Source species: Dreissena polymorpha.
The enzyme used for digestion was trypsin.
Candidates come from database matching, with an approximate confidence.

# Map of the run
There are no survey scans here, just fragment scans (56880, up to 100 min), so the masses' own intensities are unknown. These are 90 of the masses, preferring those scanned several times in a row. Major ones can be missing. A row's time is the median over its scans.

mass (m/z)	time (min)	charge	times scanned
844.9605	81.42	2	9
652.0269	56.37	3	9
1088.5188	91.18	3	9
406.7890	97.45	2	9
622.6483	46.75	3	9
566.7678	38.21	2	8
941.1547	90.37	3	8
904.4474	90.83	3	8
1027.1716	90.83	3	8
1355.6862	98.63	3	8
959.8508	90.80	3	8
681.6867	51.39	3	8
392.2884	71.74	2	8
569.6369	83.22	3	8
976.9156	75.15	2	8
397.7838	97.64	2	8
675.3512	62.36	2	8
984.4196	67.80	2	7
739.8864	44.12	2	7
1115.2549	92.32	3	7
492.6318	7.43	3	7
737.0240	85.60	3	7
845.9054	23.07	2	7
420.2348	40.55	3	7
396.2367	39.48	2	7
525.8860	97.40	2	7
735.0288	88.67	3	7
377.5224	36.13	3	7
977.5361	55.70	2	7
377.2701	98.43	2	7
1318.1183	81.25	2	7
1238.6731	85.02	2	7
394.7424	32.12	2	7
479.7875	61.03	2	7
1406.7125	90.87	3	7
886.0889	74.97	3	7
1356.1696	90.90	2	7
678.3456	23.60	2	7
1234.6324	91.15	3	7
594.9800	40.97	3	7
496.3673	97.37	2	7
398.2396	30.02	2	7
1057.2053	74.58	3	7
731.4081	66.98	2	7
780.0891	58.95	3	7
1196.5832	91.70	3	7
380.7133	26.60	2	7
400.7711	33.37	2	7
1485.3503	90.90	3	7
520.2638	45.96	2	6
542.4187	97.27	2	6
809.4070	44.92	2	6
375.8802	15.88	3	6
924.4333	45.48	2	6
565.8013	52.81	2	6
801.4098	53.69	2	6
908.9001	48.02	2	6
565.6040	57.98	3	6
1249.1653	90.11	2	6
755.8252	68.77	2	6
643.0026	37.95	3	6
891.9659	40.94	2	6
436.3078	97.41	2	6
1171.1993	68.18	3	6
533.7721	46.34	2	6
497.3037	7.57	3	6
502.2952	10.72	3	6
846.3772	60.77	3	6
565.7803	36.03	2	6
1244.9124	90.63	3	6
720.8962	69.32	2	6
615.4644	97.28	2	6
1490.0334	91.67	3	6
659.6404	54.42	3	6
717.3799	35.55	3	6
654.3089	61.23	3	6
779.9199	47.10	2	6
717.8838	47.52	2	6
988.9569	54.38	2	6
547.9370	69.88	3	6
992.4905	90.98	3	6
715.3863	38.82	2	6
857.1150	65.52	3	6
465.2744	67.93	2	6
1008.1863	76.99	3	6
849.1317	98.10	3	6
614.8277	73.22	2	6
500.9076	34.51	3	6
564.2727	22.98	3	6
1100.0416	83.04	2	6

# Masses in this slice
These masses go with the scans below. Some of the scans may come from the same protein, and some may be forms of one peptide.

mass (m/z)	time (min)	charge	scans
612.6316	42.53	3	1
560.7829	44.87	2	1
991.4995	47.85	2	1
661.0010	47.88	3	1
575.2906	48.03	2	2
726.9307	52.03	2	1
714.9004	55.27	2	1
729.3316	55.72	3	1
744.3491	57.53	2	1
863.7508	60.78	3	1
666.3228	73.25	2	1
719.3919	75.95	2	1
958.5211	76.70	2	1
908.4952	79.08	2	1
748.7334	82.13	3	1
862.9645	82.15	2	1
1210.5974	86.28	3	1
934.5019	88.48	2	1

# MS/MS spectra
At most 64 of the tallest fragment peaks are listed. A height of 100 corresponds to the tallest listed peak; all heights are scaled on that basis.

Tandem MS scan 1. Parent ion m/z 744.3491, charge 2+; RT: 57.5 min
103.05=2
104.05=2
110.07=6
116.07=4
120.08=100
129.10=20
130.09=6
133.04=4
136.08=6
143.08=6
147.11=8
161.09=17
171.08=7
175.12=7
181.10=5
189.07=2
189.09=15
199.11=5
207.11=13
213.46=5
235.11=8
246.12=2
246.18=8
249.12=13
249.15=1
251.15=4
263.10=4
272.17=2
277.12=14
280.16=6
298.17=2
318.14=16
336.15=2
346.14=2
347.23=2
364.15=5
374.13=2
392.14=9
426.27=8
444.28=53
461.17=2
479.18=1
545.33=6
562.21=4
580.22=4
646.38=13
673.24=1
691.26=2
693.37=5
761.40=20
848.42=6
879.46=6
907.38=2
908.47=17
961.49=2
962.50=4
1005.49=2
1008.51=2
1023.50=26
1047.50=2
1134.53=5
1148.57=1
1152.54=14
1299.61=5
Candidate: TSFEDFDTTPTVK
How sure: almost certain
Close rivals: -
Protein: Saccharopine dehydrogenase (NAD(+), L-glutamate-forming) (DPMN_016854, A0A9D4S7J8)
Explained peaks: 120.08 is immonium F | 129.10 is y1-H2O | 130.09 is y1-NH3 | 147.11 is y1 | 161.09 is a2 | 171.08 is b2-H2O | 181.10 is internal-TP-H2O | 189.09 is b2 | 199.11 is internal-TP | 207.11 is internal-SF-CO | 235.11 is internal-SF | 246.18 is y2 | 249.12 is internal-FE-CO | 263.10 is internal-DF | 277.12 is internal-FE | 280.16 is internal-PTV-H2O | 298.17 is internal-PTV | 318.14 is b3-H2O | 336.15 is b3 | 346.14 is internal-SFE-H2O | 347.23 is y3 | 364.15 is internal-SFE | 392.14 is internal-FED | 426.27 is y4-H2O | 444.28 is y4 | 479.18 is internal-SFED | 545.33 is y5 | 562.21 is b5-H2O | 580.22 is b5 | 646.38 is y6 | 761.40 is y7 | 908.47 is y8 | 1005.49 is y9-H2O | 1023.50 is y9 | 1134.53 is y10-H2O | 1152.54 is y10 | 1299.61 is y11

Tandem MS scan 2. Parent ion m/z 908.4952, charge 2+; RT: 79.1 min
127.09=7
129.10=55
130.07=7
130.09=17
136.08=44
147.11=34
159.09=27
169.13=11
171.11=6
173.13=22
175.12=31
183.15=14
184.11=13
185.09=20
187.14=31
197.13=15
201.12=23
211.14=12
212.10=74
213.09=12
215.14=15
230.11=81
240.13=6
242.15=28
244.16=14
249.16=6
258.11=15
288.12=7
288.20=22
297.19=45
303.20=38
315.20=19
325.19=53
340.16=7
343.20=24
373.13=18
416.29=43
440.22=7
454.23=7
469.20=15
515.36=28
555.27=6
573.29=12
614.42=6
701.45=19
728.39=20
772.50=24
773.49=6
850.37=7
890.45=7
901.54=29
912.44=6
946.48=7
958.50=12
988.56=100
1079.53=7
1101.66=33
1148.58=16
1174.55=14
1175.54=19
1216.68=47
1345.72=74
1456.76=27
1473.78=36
Candidate: GATIQEDISEASVVIGVK
How sure: highly likely
Close rivals: -
Protein: Saccharopine dehydrogenase (NAD(+), L-glutamate-forming) (DPMN_016854, A0A9D4S7J8)
Explained peaks: 129.10 is y1-H2O | 130.09 is y1-NH3 | 147.11 is y1 | 171.11 is internal-IG | 173.13 is internal-IS-CO | 187.14 is internal-TI-CO | 197.13 is internal-TI-H2O | 201.12 is internal-IS | 212.10 is b3-H2O | 215.14 is internal-TI | 230.11 is b3 | 242.15 is internal-IQ | 258.11 is internal-QE | 288.12 is internal-SEA | 303.20 is y3 | 315.20 is a4 | 325.19 is b4-H2O | 343.20 is b4 | 373.13 is internal-QED | 416.29 is y4 | 454.23 is b5-NH3 | 515.36 is y5 | 614.42 is y6 | 701.45 is y7 | 728.39 is y14-H2O²⁺ | 901.54 is y9 | 988.56 is y10 | 1101.66 is y11 | 1216.68 is y12 | 1345.72 is y13 | 1456.76 is y14-NH3 | 1473.78 is y14

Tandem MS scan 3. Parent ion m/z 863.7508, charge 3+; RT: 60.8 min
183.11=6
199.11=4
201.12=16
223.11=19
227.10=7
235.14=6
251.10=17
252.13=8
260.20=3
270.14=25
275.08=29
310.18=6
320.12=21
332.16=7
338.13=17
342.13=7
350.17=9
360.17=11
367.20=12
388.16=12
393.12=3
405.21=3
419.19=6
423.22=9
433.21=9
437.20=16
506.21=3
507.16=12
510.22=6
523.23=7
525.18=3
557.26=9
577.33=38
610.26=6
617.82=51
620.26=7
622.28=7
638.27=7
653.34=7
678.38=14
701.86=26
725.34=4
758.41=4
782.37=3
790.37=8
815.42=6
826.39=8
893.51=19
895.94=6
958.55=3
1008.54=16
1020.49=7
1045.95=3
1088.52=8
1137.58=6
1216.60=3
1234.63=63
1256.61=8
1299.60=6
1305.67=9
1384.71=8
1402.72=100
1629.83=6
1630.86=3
Candidate: ISSYVSYC[Carbamidomethyl]GGLPAPEDSKTPLGYK
How sure: highly likely
Close rivals: -
Protein: Saccharopine dehydrogenase (NAD(+), L-glutamate-forming) (DPMN_016854, A0A9D4S7J8)
Explained peaks: 183.11 is b2-H2O | 199.11 is internal-TP | 201.12 is b2 | 223.11 is internal-SY-CO | 227.10 is internal-PE | 251.10 is internal-SY | 270.14 is b3-H2O | 275.08 is internal-C[Carbamidomethyl]GG | 310.18 is y2 | 320.12 is internal-SSY-H2O | 338.13 is internal-SSY | 342.13 is internal-PED | 350.17 is y3-NH3 | 367.20 is y3 | 388.16 is internal-C[Carbamidomethyl]GGL | 433.21 is b4-H2O | 437.20 is internal-SSYV | 510.22 is internal-PAPED | 557.26 is internal-PEDSK | 577.33 is y5 | 617.82 is y11²⁺ | 653.34 is y12²⁺ | 678.38 is y6 | 701.86 is y13²⁺ | 758.41 is y14²⁺ | 782.37 is b7-H2O | 893.51 is y8 | 1008.54 is y9 | 1020.49 is y19²⁺ | 1137.58 is y10 | 1234.63 is y11 | 1305.67 is y12 | 1384.71 is y13-H2O | 1402.72 is y13 | 1629.83 is y16

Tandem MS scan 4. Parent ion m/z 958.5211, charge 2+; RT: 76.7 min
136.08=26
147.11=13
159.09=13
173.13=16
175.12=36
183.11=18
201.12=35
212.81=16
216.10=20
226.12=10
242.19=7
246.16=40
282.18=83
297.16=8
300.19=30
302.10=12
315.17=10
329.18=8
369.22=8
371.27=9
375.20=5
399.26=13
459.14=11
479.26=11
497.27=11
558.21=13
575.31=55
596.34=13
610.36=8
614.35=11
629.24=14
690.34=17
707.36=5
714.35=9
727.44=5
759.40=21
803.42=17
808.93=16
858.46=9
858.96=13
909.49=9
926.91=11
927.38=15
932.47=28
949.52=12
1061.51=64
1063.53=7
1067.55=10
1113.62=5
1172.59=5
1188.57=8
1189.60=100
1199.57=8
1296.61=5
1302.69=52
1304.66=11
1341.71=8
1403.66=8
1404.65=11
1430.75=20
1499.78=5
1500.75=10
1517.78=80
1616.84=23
Candidate: VTVVSQIKEELDSIEAR
How sure: almost certain
Close rivals: -
Protein: Saccharopine dehydrogenase (NAD(+), L-glutamate-forming) (DPMN_016854, A0A9D4S7J8)
Explained peaks: 173.13 is a2 | 175.12 is y1 | 183.11 is b2-H2O | 201.12 is b2 | 216.10 is internal-SQ | 242.19 is internal-IK | 246.16 is y2 | 282.18 is b3-H2O | 297.16 is internal-VSQ-H2O | 300.19 is b3 | 315.17 is internal-VSQ | 329.18 is internal-SQI | 371.27 is a4 | 375.20 is y3 | 399.26 is b4 | 575.31 is y5 | 596.34 is b6-H2O | 614.35 is b6 | 690.34 is y6 | 707.36 is y12-NH3²⁺ | 727.44 is b7 | 759.40 is y13²⁺ | 803.42 is y7 | 808.93 is y14²⁺ | 858.46 is y15²⁺ | 858.96 is y15²⁺ M+1 | 932.47 is y8 | 949.52 is precursor-H2O²⁺ | 1061.51 is y9 | 1113.62 is b10 | 1172.59 is y10-NH3 | 1189.60 is y10 | 1302.69 is y11 | 1341.71 is b12 | 1430.75 is y12 | 1499.78 is y13-H2O | 1500.75 is y13-NH3 | 1517.78 is y13 | 1616.84 is y14

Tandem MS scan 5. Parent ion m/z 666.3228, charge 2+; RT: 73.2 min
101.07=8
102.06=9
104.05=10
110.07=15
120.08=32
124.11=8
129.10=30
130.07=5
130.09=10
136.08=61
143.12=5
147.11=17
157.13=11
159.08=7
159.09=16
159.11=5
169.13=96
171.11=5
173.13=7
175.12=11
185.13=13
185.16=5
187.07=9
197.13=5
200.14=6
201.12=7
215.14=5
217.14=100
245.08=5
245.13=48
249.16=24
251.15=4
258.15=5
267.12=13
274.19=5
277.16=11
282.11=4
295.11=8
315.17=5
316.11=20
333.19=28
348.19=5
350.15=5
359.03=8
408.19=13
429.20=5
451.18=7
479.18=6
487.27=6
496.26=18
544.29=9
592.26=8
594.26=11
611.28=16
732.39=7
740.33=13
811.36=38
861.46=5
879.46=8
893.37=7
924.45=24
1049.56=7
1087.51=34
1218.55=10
Candidate: IMYLAEDYWK
How sure: almost certain
Close rivals: -
Protein: Sulfide:quinone oxidoreductase, mitochondrial (DPMN_095650, A0A9D4L8D2)
Explained peaks: 102.06 is immonium E | 104.05 is immonium M | 129.10 is y1-H2O | 130.09 is y1-NH3 | 136.08 is immonium Y | 147.11 is y1 | 157.13 is internal-LA-CO | 159.09 is immonium W | 185.13 is internal-LA | 217.14 is a2 | 245.08 is internal-ED | 245.13 is b2 | 249.16 is internal-YL-CO | 267.12 is internal-MY-CO | 277.16 is internal-YL | 295.11 is internal-MY | 316.11 is internal-AED | 333.19 is y2 | 348.19 is internal-YLA | 350.15 is internal-YW | 408.19 is b3 | 429.20 is internal-LAED | 479.18 is internal-AEDY | 496.26 is y3 | 611.28 is y4 | 740.33 is y5 | 811.36 is y6 | 924.45 is y7 | 1087.51 is y8 | 1218.55 is y9

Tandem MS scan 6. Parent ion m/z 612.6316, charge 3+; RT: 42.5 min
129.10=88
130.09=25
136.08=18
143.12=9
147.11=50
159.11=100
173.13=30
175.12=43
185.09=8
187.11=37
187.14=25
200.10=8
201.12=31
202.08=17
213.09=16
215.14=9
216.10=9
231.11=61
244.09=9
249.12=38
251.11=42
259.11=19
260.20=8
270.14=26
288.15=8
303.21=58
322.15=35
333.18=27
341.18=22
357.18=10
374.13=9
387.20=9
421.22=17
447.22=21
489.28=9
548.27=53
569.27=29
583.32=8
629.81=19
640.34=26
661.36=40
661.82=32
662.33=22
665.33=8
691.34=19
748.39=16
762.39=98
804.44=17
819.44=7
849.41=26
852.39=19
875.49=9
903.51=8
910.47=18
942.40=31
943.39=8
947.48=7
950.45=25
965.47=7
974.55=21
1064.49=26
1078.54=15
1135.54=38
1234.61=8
Candidate: EFDPDKNNITLTNGEK with an M+1 precursor
How sure: highly likely
Close rivals: -
Protein: Sulfide:quinone oxidoreductase, mitochondrial (DPMN_095650, A0A9D4L8D2)
Explained peaks: 129.10 is y1-H2O | 130.09 is y1-NH3 | 147.11 is y1 | 249.12 is a2 | 259.11 is b2-H2O | 333.18 is y3 | 341.18 is internal-PDK | 374.13 is b3-H2O | 447.22 is y4 | 548.27 is y5 | 661.36 is y6 | 665.33 is y12-NH3²⁺ | 762.39 is y7 | 875.49 is y8 | 942.40 is b8-H2O | 943.39 is b8-NH3

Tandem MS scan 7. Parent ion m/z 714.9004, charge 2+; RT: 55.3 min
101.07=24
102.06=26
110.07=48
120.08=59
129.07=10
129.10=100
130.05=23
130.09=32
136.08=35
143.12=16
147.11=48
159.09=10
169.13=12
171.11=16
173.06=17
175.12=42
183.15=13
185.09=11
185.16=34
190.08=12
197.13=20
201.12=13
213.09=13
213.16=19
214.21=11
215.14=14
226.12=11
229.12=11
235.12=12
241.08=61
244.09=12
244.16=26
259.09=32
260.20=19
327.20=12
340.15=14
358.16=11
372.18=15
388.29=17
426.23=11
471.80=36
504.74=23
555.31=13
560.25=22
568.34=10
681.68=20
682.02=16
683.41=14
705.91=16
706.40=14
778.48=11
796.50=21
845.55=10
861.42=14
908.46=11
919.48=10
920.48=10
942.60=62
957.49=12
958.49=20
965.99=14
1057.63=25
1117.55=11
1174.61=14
Candidate: EELLKAEREALK
How sure: less likely
Close rivals: -
Explained peaks: 102.06 is a1 | 129.10 is y1-H2O | 130.09 is y1-NH3 | 147.11 is y1 | 241.08 is b2-H2O | 259.09 is b2 | 260.20 is y2 | 372.18 is b3 | 705.91 is precursor-H2O²⁺ | 706.40 is precursor-NH3²⁺ | 1057.63 is y9

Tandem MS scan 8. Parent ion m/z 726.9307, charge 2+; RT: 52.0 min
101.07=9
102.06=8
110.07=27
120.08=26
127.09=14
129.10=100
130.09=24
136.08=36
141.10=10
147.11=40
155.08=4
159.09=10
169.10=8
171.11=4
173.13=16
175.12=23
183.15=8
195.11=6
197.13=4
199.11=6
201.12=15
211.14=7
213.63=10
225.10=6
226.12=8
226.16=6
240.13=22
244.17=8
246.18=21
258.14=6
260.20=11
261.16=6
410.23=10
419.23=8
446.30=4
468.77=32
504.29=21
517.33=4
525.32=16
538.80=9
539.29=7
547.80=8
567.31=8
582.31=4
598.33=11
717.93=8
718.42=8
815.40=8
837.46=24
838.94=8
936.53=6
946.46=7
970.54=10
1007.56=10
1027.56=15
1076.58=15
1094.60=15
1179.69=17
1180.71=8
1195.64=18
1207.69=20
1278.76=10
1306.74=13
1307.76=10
Candidate: RAPLSPSQVASLVK
How sure: almost certain
Close rivals: -
Protein: Saccharopine dehydrogenase (NAD(+), L-glutamate-forming) (DPMN_016854, A0A9D4S7J8)
Explained peaks: 101.07 is immonium Q | 129.10 is y1-H2O | 130.09 is y1-NH3 | 147.11 is y1 | 240.13 is internal-VAS-H2O | 246.18 is y2 | 258.14 is internal-VAS | 410.23 is b8-H2O²⁺ | 419.23 is b8²⁺ | 446.30 is y4 | 468.77 is b9²⁺ | 504.29 is b10²⁺ | 517.33 is y5 | 525.32 is b5 | 538.80 is b11-H2O²⁺ | 539.29 is b11-NH3²⁺ | 547.80 is b11²⁺ | 717.93 is precursor-H2O²⁺ | 718.42 is precursor-NH3²⁺ | 837.46 is b8 | 936.53 is b9 | 1007.56 is b10 | 1076.58 is b11-H2O | 1094.60 is b11 | 1179.69 is a12 | 1207.69 is b12 | 1278.76 is y13-H2O | 1306.74 is b13

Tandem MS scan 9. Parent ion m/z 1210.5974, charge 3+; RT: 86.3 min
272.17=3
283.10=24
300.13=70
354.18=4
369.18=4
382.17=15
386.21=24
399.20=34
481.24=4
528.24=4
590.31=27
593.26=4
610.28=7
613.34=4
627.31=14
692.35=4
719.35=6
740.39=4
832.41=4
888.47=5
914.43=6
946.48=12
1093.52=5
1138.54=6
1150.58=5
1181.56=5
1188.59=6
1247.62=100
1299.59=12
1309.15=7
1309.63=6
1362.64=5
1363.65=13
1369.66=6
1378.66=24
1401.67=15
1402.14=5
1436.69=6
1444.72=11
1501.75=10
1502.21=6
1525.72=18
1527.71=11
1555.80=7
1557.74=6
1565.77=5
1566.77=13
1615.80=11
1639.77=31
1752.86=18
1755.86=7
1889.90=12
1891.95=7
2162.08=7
Candidate: NGQVVEISGQGGLLDAAEHLNFMPGFNLEGFPNR with an M+2 precursor
How sure: highly likely
Close rivals: NGQVVEISGQ[Deamidated]GGLLDAAEHLNFMPGFNLEGFPNR with an M+1 precursor (less likely)
A deamidated peptide is hard to tell from a heavier isotope of the unmodified one.
Protein: Saccharopine dehydrogenase (NAD(+), L-glutamate-forming) (DPMN_016854, A0A9D4S7J8)
Explained peaks for the first candidate: 283.10 is b3-NH3 | 300.13 is b3 | 369.18 is y3-NH3 | 382.17 is b4-NH3 | 386.21 is y3 | 399.20 is b4 | 481.24 is b5-NH3 | 590.31 is y5 | 610.28 is b6-NH3 | 627.31 is b6 | 719.35 is y6 | 740.39 is b7 | 946.48 is y8 | 1138.54 is y20²⁺ | 1150.58 is y10 | 1247.62 is y11 | 1363.65 is y25-H2O²⁺ | 1378.66 is y12 | 1444.72 is y27²⁺ | 1525.72 is y13 | 1565.77 is y29²⁺ | 1639.77 is y14 | 1752.86 is y15 | 1889.90 is y16

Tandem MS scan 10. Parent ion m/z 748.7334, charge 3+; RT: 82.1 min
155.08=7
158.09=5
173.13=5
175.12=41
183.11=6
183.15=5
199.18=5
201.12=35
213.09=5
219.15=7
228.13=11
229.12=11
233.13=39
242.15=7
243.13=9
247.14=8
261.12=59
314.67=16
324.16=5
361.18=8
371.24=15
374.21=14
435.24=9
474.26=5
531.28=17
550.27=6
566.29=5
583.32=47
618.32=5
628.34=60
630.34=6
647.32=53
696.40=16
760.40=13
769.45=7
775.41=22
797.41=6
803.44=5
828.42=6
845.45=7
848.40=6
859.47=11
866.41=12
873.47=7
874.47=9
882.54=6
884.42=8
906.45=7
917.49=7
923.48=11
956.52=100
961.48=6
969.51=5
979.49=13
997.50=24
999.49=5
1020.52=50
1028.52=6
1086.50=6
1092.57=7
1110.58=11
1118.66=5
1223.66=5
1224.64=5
Candidate: EATKYFGSLLLPYIPDIM[Oxidation]R with an M+1 precursor
How sure: almost certain
Close rivals: -
Protein: Saccharopine dehydrogenase (NAD(+), L-glutamate-forming) (DPMN_016854, A0A9D4S7J8)
Explained peaks: 158.09 is y1-NH3 | 175.12 is y1 | 324.16 is y5²⁺ | 371.24 is y3-CH4SO | 374.21 is internal-LPY | 435.24 is y3 | 550.27 is y4 | 583.32 is y5-CH4SO | 647.32 is y5 | 760.40 is y6 | 859.47 is y7-CH4SO | 866.41 is b8-H2O | 884.42 is b8 | 906.45 is y7-NH3 | 923.48 is y7 | 956.52 is y8-CH4SO | 969.51 is a9 | 979.49 is b9-H2O | 997.50 is b9 | 1020.52 is y8 | 1092.57 is b10-H2O | 1110.58 is b10 | 1223.66 is b11

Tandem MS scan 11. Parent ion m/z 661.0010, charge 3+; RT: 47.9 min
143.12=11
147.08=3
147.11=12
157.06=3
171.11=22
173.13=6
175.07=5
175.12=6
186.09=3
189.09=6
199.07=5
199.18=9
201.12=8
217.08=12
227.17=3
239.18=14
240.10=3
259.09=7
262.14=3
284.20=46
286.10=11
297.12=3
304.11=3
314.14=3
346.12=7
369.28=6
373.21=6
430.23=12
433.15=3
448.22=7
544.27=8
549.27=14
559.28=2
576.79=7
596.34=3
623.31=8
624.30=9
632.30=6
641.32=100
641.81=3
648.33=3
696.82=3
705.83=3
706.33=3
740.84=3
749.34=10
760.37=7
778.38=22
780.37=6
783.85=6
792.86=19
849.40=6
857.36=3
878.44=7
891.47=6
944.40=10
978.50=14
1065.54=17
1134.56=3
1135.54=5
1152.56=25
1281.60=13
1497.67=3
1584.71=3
Candidate: LGLLSSEESSSLHPNGPEK
How sure: almost certain
Close rivals: -
Protein: Saccharopine dehydrogenase (NAD(+), L-glutamate-forming) (DPMN_016854, A0A9D4S7J8)
Explained peaks: 143.12 is a2 | 147.08 is internal-SS-CO | 147.11 is y1 | 157.06 is internal-SS-H2O | 171.11 is b2 | 173.13 is internal-LS-CO | 175.07 is internal-SS | 189.09 is internal-SE-CO | 199.07 is internal-SE-H2O | 199.18 is internal-LL-CO | 201.12 is internal-LS | 217.08 is internal-SE | 227.17 is internal-LL | 259.09 is internal-EE | 284.20 is b3 | 286.10 is internal-SSE-H2O | 304.11 is internal-SSE | 346.12 is internal-SEE | 373.21 is y3 | 430.23 is y4 | 433.15 is internal-SSEE | 544.27 is y5 | 576.79 is y11²⁺ | 623.31 is y6-H2O | 624.30 is y6-NH3 | 632.30 is y12-H2O²⁺ | 641.32 is y6 | 696.82 is y13-H2O²⁺ | 705.83 is y13²⁺ | 706.33 is y13²⁺ M+1 | 749.34 is y14²⁺ | 760.37 is y7-H2O | 778.38 is y7 | 783.85 is y15-H2O²⁺ | 792.86 is y15²⁺ | 849.40 is y16²⁺ | 891.47 is y8 | 978.50 is y9 | 1065.54 is y10 | 1134.56 is y11-H2O | 1135.54 is y11-NH3 | 1152.56 is y11 | 1281.60 is y12 | 1497.67 is y14 | 1584.71 is y15

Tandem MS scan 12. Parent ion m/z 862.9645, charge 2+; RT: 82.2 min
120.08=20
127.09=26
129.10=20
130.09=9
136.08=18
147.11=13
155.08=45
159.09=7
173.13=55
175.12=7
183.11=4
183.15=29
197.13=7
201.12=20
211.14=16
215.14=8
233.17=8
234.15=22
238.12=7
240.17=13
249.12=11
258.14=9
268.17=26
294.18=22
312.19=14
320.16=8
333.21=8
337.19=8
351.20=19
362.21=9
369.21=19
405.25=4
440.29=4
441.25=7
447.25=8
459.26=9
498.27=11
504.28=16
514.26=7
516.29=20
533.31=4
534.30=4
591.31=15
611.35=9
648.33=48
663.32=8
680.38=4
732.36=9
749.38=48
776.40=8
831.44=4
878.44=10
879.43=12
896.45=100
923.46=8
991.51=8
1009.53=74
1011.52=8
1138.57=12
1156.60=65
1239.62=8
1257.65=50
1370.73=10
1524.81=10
Candidate: SIGPLTFIFTGSGNVSK
How sure: almost certain
Close rivals: -
Protein: Saccharopine dehydrogenase (NAD(+), L-glutamate-forming) (DPMN_016854, A0A9D4S7J8)
Explained peaks: 120.08 is immonium F | 127.09 is internal-GP-CO | 129.10 is y1-H2O | 130.09 is y1-NH3 | 147.11 is y1 | 155.08 is internal-GP | 173.13 is a2 | 183.11 is b2-H2O | 183.15 is internal-PL-CO | 197.13 is internal-LT-H2O | 201.12 is b2 | 211.14 is internal-PL | 215.14 is internal-LT | 234.15 is y2 | 249.12 is internal-TF | 258.14 is b3 | 268.17 is internal-IGP | 294.18 is internal-PLT-H2O | 312.19 is internal-PLT | 333.21 is y3 | 337.19 is b4-H2O | 362.21 is internal-LTF | 369.21 is internal-GPLT | 447.25 is y4 | 459.26 is internal-PLTF | 504.28 is y5 | 591.31 is y6 | 648.33 is y7 | 732.36 is y8-NH3 | 749.38 is y8 | 878.44 is y9-H2O | 896.45 is y9 | 1009.53 is y10 | 1156.60 is y11 | 1257.65 is y12 | 1370.73 is y13 | 1524.81 is y15

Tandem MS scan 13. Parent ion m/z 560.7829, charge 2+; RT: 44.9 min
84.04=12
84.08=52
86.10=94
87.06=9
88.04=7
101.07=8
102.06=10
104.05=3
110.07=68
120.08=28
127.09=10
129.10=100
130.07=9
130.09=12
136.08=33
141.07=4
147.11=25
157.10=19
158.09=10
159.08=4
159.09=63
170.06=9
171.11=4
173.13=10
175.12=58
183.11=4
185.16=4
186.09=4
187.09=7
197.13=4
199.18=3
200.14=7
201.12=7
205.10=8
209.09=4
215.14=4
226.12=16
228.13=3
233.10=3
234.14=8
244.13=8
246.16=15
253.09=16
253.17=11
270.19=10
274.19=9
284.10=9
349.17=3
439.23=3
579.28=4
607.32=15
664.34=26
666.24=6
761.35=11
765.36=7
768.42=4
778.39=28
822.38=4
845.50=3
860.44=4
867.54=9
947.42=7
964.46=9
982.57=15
Candidate: GVWNGPATYR
How sure: almost certain
Close rivals: -
Protein: Sulfide:quinone oxidoreductase, mitochondrial (DPMN_095650, A0A9D4L8D2)
Explained peaks: 87.06 is immonium N | 129.10 is a2 | 136.08 is immonium Y | 157.10 is b2 | 158.09 is y1-NH3 | 159.09 is immonium W | 175.12 is y1 | 226.12 is internal-GPA | 439.23 is y3 | 607.32 is y5 | 664.34 is y6 | 761.35 is y7-NH3 | 778.39 is y7 | 964.46 is y8

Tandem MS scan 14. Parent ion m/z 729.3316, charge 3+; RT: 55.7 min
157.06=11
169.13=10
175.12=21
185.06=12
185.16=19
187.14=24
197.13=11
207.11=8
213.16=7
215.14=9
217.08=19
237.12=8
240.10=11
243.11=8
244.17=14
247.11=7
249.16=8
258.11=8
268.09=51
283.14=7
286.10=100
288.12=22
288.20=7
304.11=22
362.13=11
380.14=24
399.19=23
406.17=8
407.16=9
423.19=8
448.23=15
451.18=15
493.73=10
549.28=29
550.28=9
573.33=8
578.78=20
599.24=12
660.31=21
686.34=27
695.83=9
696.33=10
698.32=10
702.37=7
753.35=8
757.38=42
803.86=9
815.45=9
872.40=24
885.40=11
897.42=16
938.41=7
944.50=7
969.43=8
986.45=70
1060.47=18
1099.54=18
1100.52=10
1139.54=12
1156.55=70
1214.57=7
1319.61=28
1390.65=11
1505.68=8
Candidate: DSTIYTDAYGINDAHTC[Carbamidomethyl]IR
How sure: almost certain
Close rivals: -
Protein: Saccharopine dehydrogenase (NAD(+), L-glutamate-forming) (DPMN_016854, A0A9D4S7J8)
Explained peaks: 175.12 is y1 | 185.06 is b2-H2O | 187.14 is internal-TI-CO | 197.13 is internal-TI-H2O | 215.14 is internal-TI | 217.08 is internal-TD | 286.10 is b3-H2O | 288.12 is internal-TDA | 288.20 is y2 | 304.11 is b3 | 362.13 is internal-YTD-H2O | 380.14 is internal-YTD | 399.19 is b4-H2O | 407.16 is internal-DAYG | 448.23 is y3 | 451.18 is internal-YTDA | 493.73 is y8²⁺ | 549.28 is y4 | 550.28 is y9²⁺ | 578.78 is y10²⁺ | 660.31 is y11²⁺ | 686.34 is y5 | 695.83 is y12²⁺ | 696.33 is y12²⁺ M+1 | 753.35 is y13²⁺ | 757.38 is y6 | 803.86 is y14²⁺ | 872.40 is y7 | 885.40 is y15²⁺ | 969.43 is y8-NH3 | 986.45 is y8 | 1099.54 is y9 | 1139.54 is y10-NH3 | 1156.55 is y10 | 1319.61 is y11 | 1390.65 is y12 | 1505.68 is y13

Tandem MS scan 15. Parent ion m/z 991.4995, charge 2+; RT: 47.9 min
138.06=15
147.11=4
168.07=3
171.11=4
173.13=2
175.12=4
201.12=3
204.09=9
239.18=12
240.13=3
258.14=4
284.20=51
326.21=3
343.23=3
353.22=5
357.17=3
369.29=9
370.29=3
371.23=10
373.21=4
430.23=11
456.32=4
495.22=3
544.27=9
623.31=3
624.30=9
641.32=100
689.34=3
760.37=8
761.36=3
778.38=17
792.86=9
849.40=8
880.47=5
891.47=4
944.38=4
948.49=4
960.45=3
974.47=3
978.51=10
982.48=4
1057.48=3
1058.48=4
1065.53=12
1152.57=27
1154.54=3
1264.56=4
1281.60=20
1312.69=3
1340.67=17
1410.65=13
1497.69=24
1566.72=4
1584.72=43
Candidate: LGLLSSEESSSLHPNGPEK with an M+1 precursor
How sure: almost certain
Close rivals: -
Protein: Saccharopine dehydrogenase (NAD(+), L-glutamate-forming) (DPMN_016854, A0A9D4S7J8)
Explained peaks: 147.11 is y1 | 171.11 is b2 | 173.13 is internal-LS-CO | 201.12 is internal-LS | 258.14 is y2-H2O | 284.20 is b3 | 371.23 is internal-GLLS | 373.21 is y3 | 430.23 is y4 | 495.22 is internal-PNGPE | 544.27 is y5 | 623.31 is y6-H2O | 624.30 is y6-NH3 | 641.32 is y6 | 760.37 is y7-H2O | 761.36 is y7-NH3 | 778.38 is y7 | 792.86 is y15²⁺ | 849.40 is y16²⁺ | 891.47 is y8 | 978.51 is y9 | 982.48 is precursor-NH3²⁺ | 1065.53 is y10 | 1152.57 is y11 | 1264.56 is y12-NH3 | 1281.60 is y12 | 1340.67 is b13 | 1410.65 is y13 | 1497.69 is y14 | 1566.72 is y15-H2O | 1584.72 is y15

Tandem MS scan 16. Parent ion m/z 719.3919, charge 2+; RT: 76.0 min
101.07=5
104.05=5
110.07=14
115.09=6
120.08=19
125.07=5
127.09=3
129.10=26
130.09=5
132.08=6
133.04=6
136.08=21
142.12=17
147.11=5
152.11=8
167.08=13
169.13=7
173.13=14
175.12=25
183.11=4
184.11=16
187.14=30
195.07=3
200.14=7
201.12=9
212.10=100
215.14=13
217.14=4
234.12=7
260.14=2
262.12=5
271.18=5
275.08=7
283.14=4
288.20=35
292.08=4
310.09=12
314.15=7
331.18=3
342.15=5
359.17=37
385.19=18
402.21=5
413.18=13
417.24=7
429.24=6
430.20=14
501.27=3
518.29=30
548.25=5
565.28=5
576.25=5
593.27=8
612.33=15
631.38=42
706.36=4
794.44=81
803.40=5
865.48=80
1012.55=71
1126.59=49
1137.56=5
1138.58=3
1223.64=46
Candidate: LTPNFAYITELR
How sure: almost certain
Close rivals: -
Protein: Saccharopine dehydrogenase (NAD(+), L-glutamate-forming) (DPMN_016854, A0A9D4S7J8)
Explained peaks: 120.08 is immonium F | 136.08 is immonium Y | 175.12 is y1 | 184.11 is internal-PN-CO | 187.14 is a2 | 212.10 is internal-PN | 215.14 is b2 | 234.12 is internal-NF-CO | 262.12 is internal-NF | 271.18 is y2-NH3 | 288.20 is y2 | 359.17 is internal-PNF | 417.24 is y3 | 430.20 is internal-PNFA | 501.27 is y4-NH3 | 518.29 is y4 | 593.27 is internal-PNFAY | 612.33 is y10²⁺ | 631.38 is y5 | 706.36 is internal-PNFAYI | 794.44 is y6 | 865.48 is y7 | 1012.55 is y8 | 1126.59 is y9 | 1223.64 is y10

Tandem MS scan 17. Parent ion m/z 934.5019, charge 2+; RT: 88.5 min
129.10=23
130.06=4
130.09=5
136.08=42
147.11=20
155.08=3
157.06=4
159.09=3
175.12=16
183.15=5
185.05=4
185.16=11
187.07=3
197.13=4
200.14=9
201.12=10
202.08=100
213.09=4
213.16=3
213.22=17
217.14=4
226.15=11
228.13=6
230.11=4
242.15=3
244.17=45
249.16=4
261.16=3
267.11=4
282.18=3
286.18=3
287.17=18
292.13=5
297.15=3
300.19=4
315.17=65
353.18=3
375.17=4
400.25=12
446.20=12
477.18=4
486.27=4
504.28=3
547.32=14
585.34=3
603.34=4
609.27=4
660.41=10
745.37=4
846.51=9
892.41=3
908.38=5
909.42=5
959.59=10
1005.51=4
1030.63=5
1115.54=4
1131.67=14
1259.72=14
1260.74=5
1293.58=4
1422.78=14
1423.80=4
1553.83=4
Candidate: SNIMYQTALSVIFGVPK
How sure: almost certain
Close rivals: -
Protein: Sulfide:quinone oxidoreductase, mitochondrial (DPMN_095650, A0A9D4L8D2)
Explained peaks: 129.10 is y1-H2O | 130.09 is y1-NH3 | 136.08 is immonium Y | 147.11 is y1 | 185.05 is b2-NH3 | 185.16 is internal-VI-CO | 197.13 is internal-VP | 200.14 is internal-NI-CO | 201.12 is internal-LS | 202.08 is b2 | 213.16 is internal-VI | 226.15 is y2-H2O | 228.13 is internal-NI | 230.11 is internal-QT | 244.17 is y2 | 261.16 is internal-IF | 282.18 is internal-LSV-H2O | 286.18 is internal-TAL | 287.17 is a3 | 292.13 is internal-YQ | 297.15 is b3-H2O | 300.19 is internal-LSV | 315.17 is b3 | 400.25 is y4 | 446.20 is b4 | 547.32 is y5 | 609.27 is b5 | 660.41 is y6 | 846.51 is y8 | 909.42 is b8 | 959.59 is y9 | 1030.63 is y10 | 1131.67 is y11 | 1259.72 is y12 | 1422.78 is y13 | 1553.83 is y14

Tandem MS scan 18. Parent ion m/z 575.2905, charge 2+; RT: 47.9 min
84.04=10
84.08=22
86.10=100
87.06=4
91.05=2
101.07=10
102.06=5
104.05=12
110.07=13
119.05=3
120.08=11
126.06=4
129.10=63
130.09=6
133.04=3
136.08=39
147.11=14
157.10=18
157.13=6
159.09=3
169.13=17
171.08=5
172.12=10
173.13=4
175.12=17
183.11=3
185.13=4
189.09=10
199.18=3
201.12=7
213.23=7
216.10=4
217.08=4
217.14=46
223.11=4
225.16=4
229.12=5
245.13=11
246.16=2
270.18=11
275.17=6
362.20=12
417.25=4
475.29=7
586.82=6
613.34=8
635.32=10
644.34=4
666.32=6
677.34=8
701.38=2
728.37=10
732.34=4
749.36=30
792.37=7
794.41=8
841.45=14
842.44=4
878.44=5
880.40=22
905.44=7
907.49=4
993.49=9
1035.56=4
Candidate: GVLMNC[Carbamidomethyl]LSGAK
How sure: almost certain
Close rivals: -
Protein: Saccharopine dehydrogenase (NAD(+), L-glutamate-forming) (DPMN_016854, A0A9D4S7J8)
Explained peaks: 84.08 is immonium K-NH3 | 86.10 is immonium L/I | 87.06 is immonium N | 104.05 is immonium M | 129.10 is a2 | 130.09 is y1-NH3 | 133.04 is immonium C(cam) | 147.11 is y1 | 157.10 is b2 | 201.12 is y2-NH3 | 216.10 is internal-SGA | 217.14 is internal-LM-CO | 245.13 is internal-LM | 270.18 is b3 | 275.17 is y3 | 362.20 is y4 | 475.29 is y5 | 635.32 is y6 | 732.34 is y7-NH3 | 749.36 is y7 | 880.40 is y8 | 993.49 is y9

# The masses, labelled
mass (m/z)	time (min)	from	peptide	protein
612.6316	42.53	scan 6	EFDPDKNNITLTNGEK with an M+1 precursor	Sulfide:quinone oxidoreductase, mitochondrial (A0A9D4L8D2)
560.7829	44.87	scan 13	GVWNGPATYR	Sulfide:quinone oxidoreductase, mitochondrial (A0A9D4L8D2)
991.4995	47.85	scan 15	LGLLSSEESSSLHPNGPEK with an M+1 precursor	Saccharopine dehydrogenase (NAD(+), L-glutamate-forming) (A0A9D4S7J8)
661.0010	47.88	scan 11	LGLLSSEESSSLHPNGPEK	Saccharopine dehydrogenase (NAD(+), L-glutamate-forming) (A0A9D4S7J8)
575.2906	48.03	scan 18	GVLMNC[Carbamidomethyl]LSGAK	Saccharopine dehydrogenase (NAD(+), L-glutamate-forming) (A0A9D4S7J8)
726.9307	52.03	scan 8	RAPLSPSQVASLVK	Saccharopine dehydrogenase (NAD(+), L-glutamate-forming) (A0A9D4S7J8)
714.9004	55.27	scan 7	EELLKAEREALK (only a guess)	-
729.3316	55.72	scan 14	DSTIYTDAYGINDAHTC[Carbamidomethyl]IR	Saccharopine dehydrogenase (NAD(+), L-glutamate-forming) (A0A9D4S7J8)
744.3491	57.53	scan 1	TSFEDFDTTPTVK	Saccharopine dehydrogenase (NAD(+), L-glutamate-forming) (A0A9D4S7J8)
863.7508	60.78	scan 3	ISSYVSYC[Carbamidomethyl]GGLPAPEDSKTPLGYK	Saccharopine dehydrogenase (NAD(+), L-glutamate-forming) (A0A9D4S7J8)
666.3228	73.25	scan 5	IMYLAEDYWK	Sulfide:quinone oxidoreductase, mitochondrial (A0A9D4L8D2)
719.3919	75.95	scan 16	LTPNFAYITELR	Saccharopine dehydrogenase (NAD(+), L-glutamate-forming) (A0A9D4S7J8)
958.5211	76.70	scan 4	VTVVSQIKEELDSIEAR	Saccharopine dehydrogenase (NAD(+), L-glutamate-forming) (A0A9D4S7J8)
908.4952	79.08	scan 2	GATIQEDISEASVVIGVK	Saccharopine dehydrogenase (NAD(+), L-glutamate-forming) (A0A9D4S7J8)
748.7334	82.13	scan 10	EATKYFGSLLLPYIPDIM[Oxidation]R with an M+1 precursor	Saccharopine dehydrogenase (NAD(+), L-glutamate-forming) (A0A9D4S7J8)
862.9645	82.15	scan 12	SIGPLTFIFTGSGNVSK	Saccharopine dehydrogenase (NAD(+), L-glutamate-forming) (A0A9D4S7J8)
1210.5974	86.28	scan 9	NGQVVEISGQGGLLDAAEHLNFMPGFNLEGFPNR with an M+2 precursor	Saccharopine dehydrogenase (NAD(+), L-glutamate-forming) (A0A9D4S7J8)
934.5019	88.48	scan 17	SNIMYQTALSVIFGVPK	Sulfide:quinone oxidoreductase, mitochondrial (A0A9D4L8D2)

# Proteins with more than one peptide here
- Scans 1, 2, 3, 4, 8, 9, 10, 11, 12, 14, 15, 16 and 18: 12 peptides of Saccharopine dehydrogenase (NAD(+), L-glutamate-forming) (DPMN_016854, A0A9D4S7J8). These scans cover residues 47-60, 84-101, 221-237, 419-437, 442-454, 464-475, 517-533, 637-660, 667-677, 681-733 and 751-769 of its 938 residues.
- Scans 5, 6, 13 and 17: 4 peptides of Sulfide:quinone oxidoreductase, mitochondrial (DPMN_095650, A0A9D4L8D2). These scans cover residues 104-119, 193-202, 210-226 and 420-429 of its 438 residues.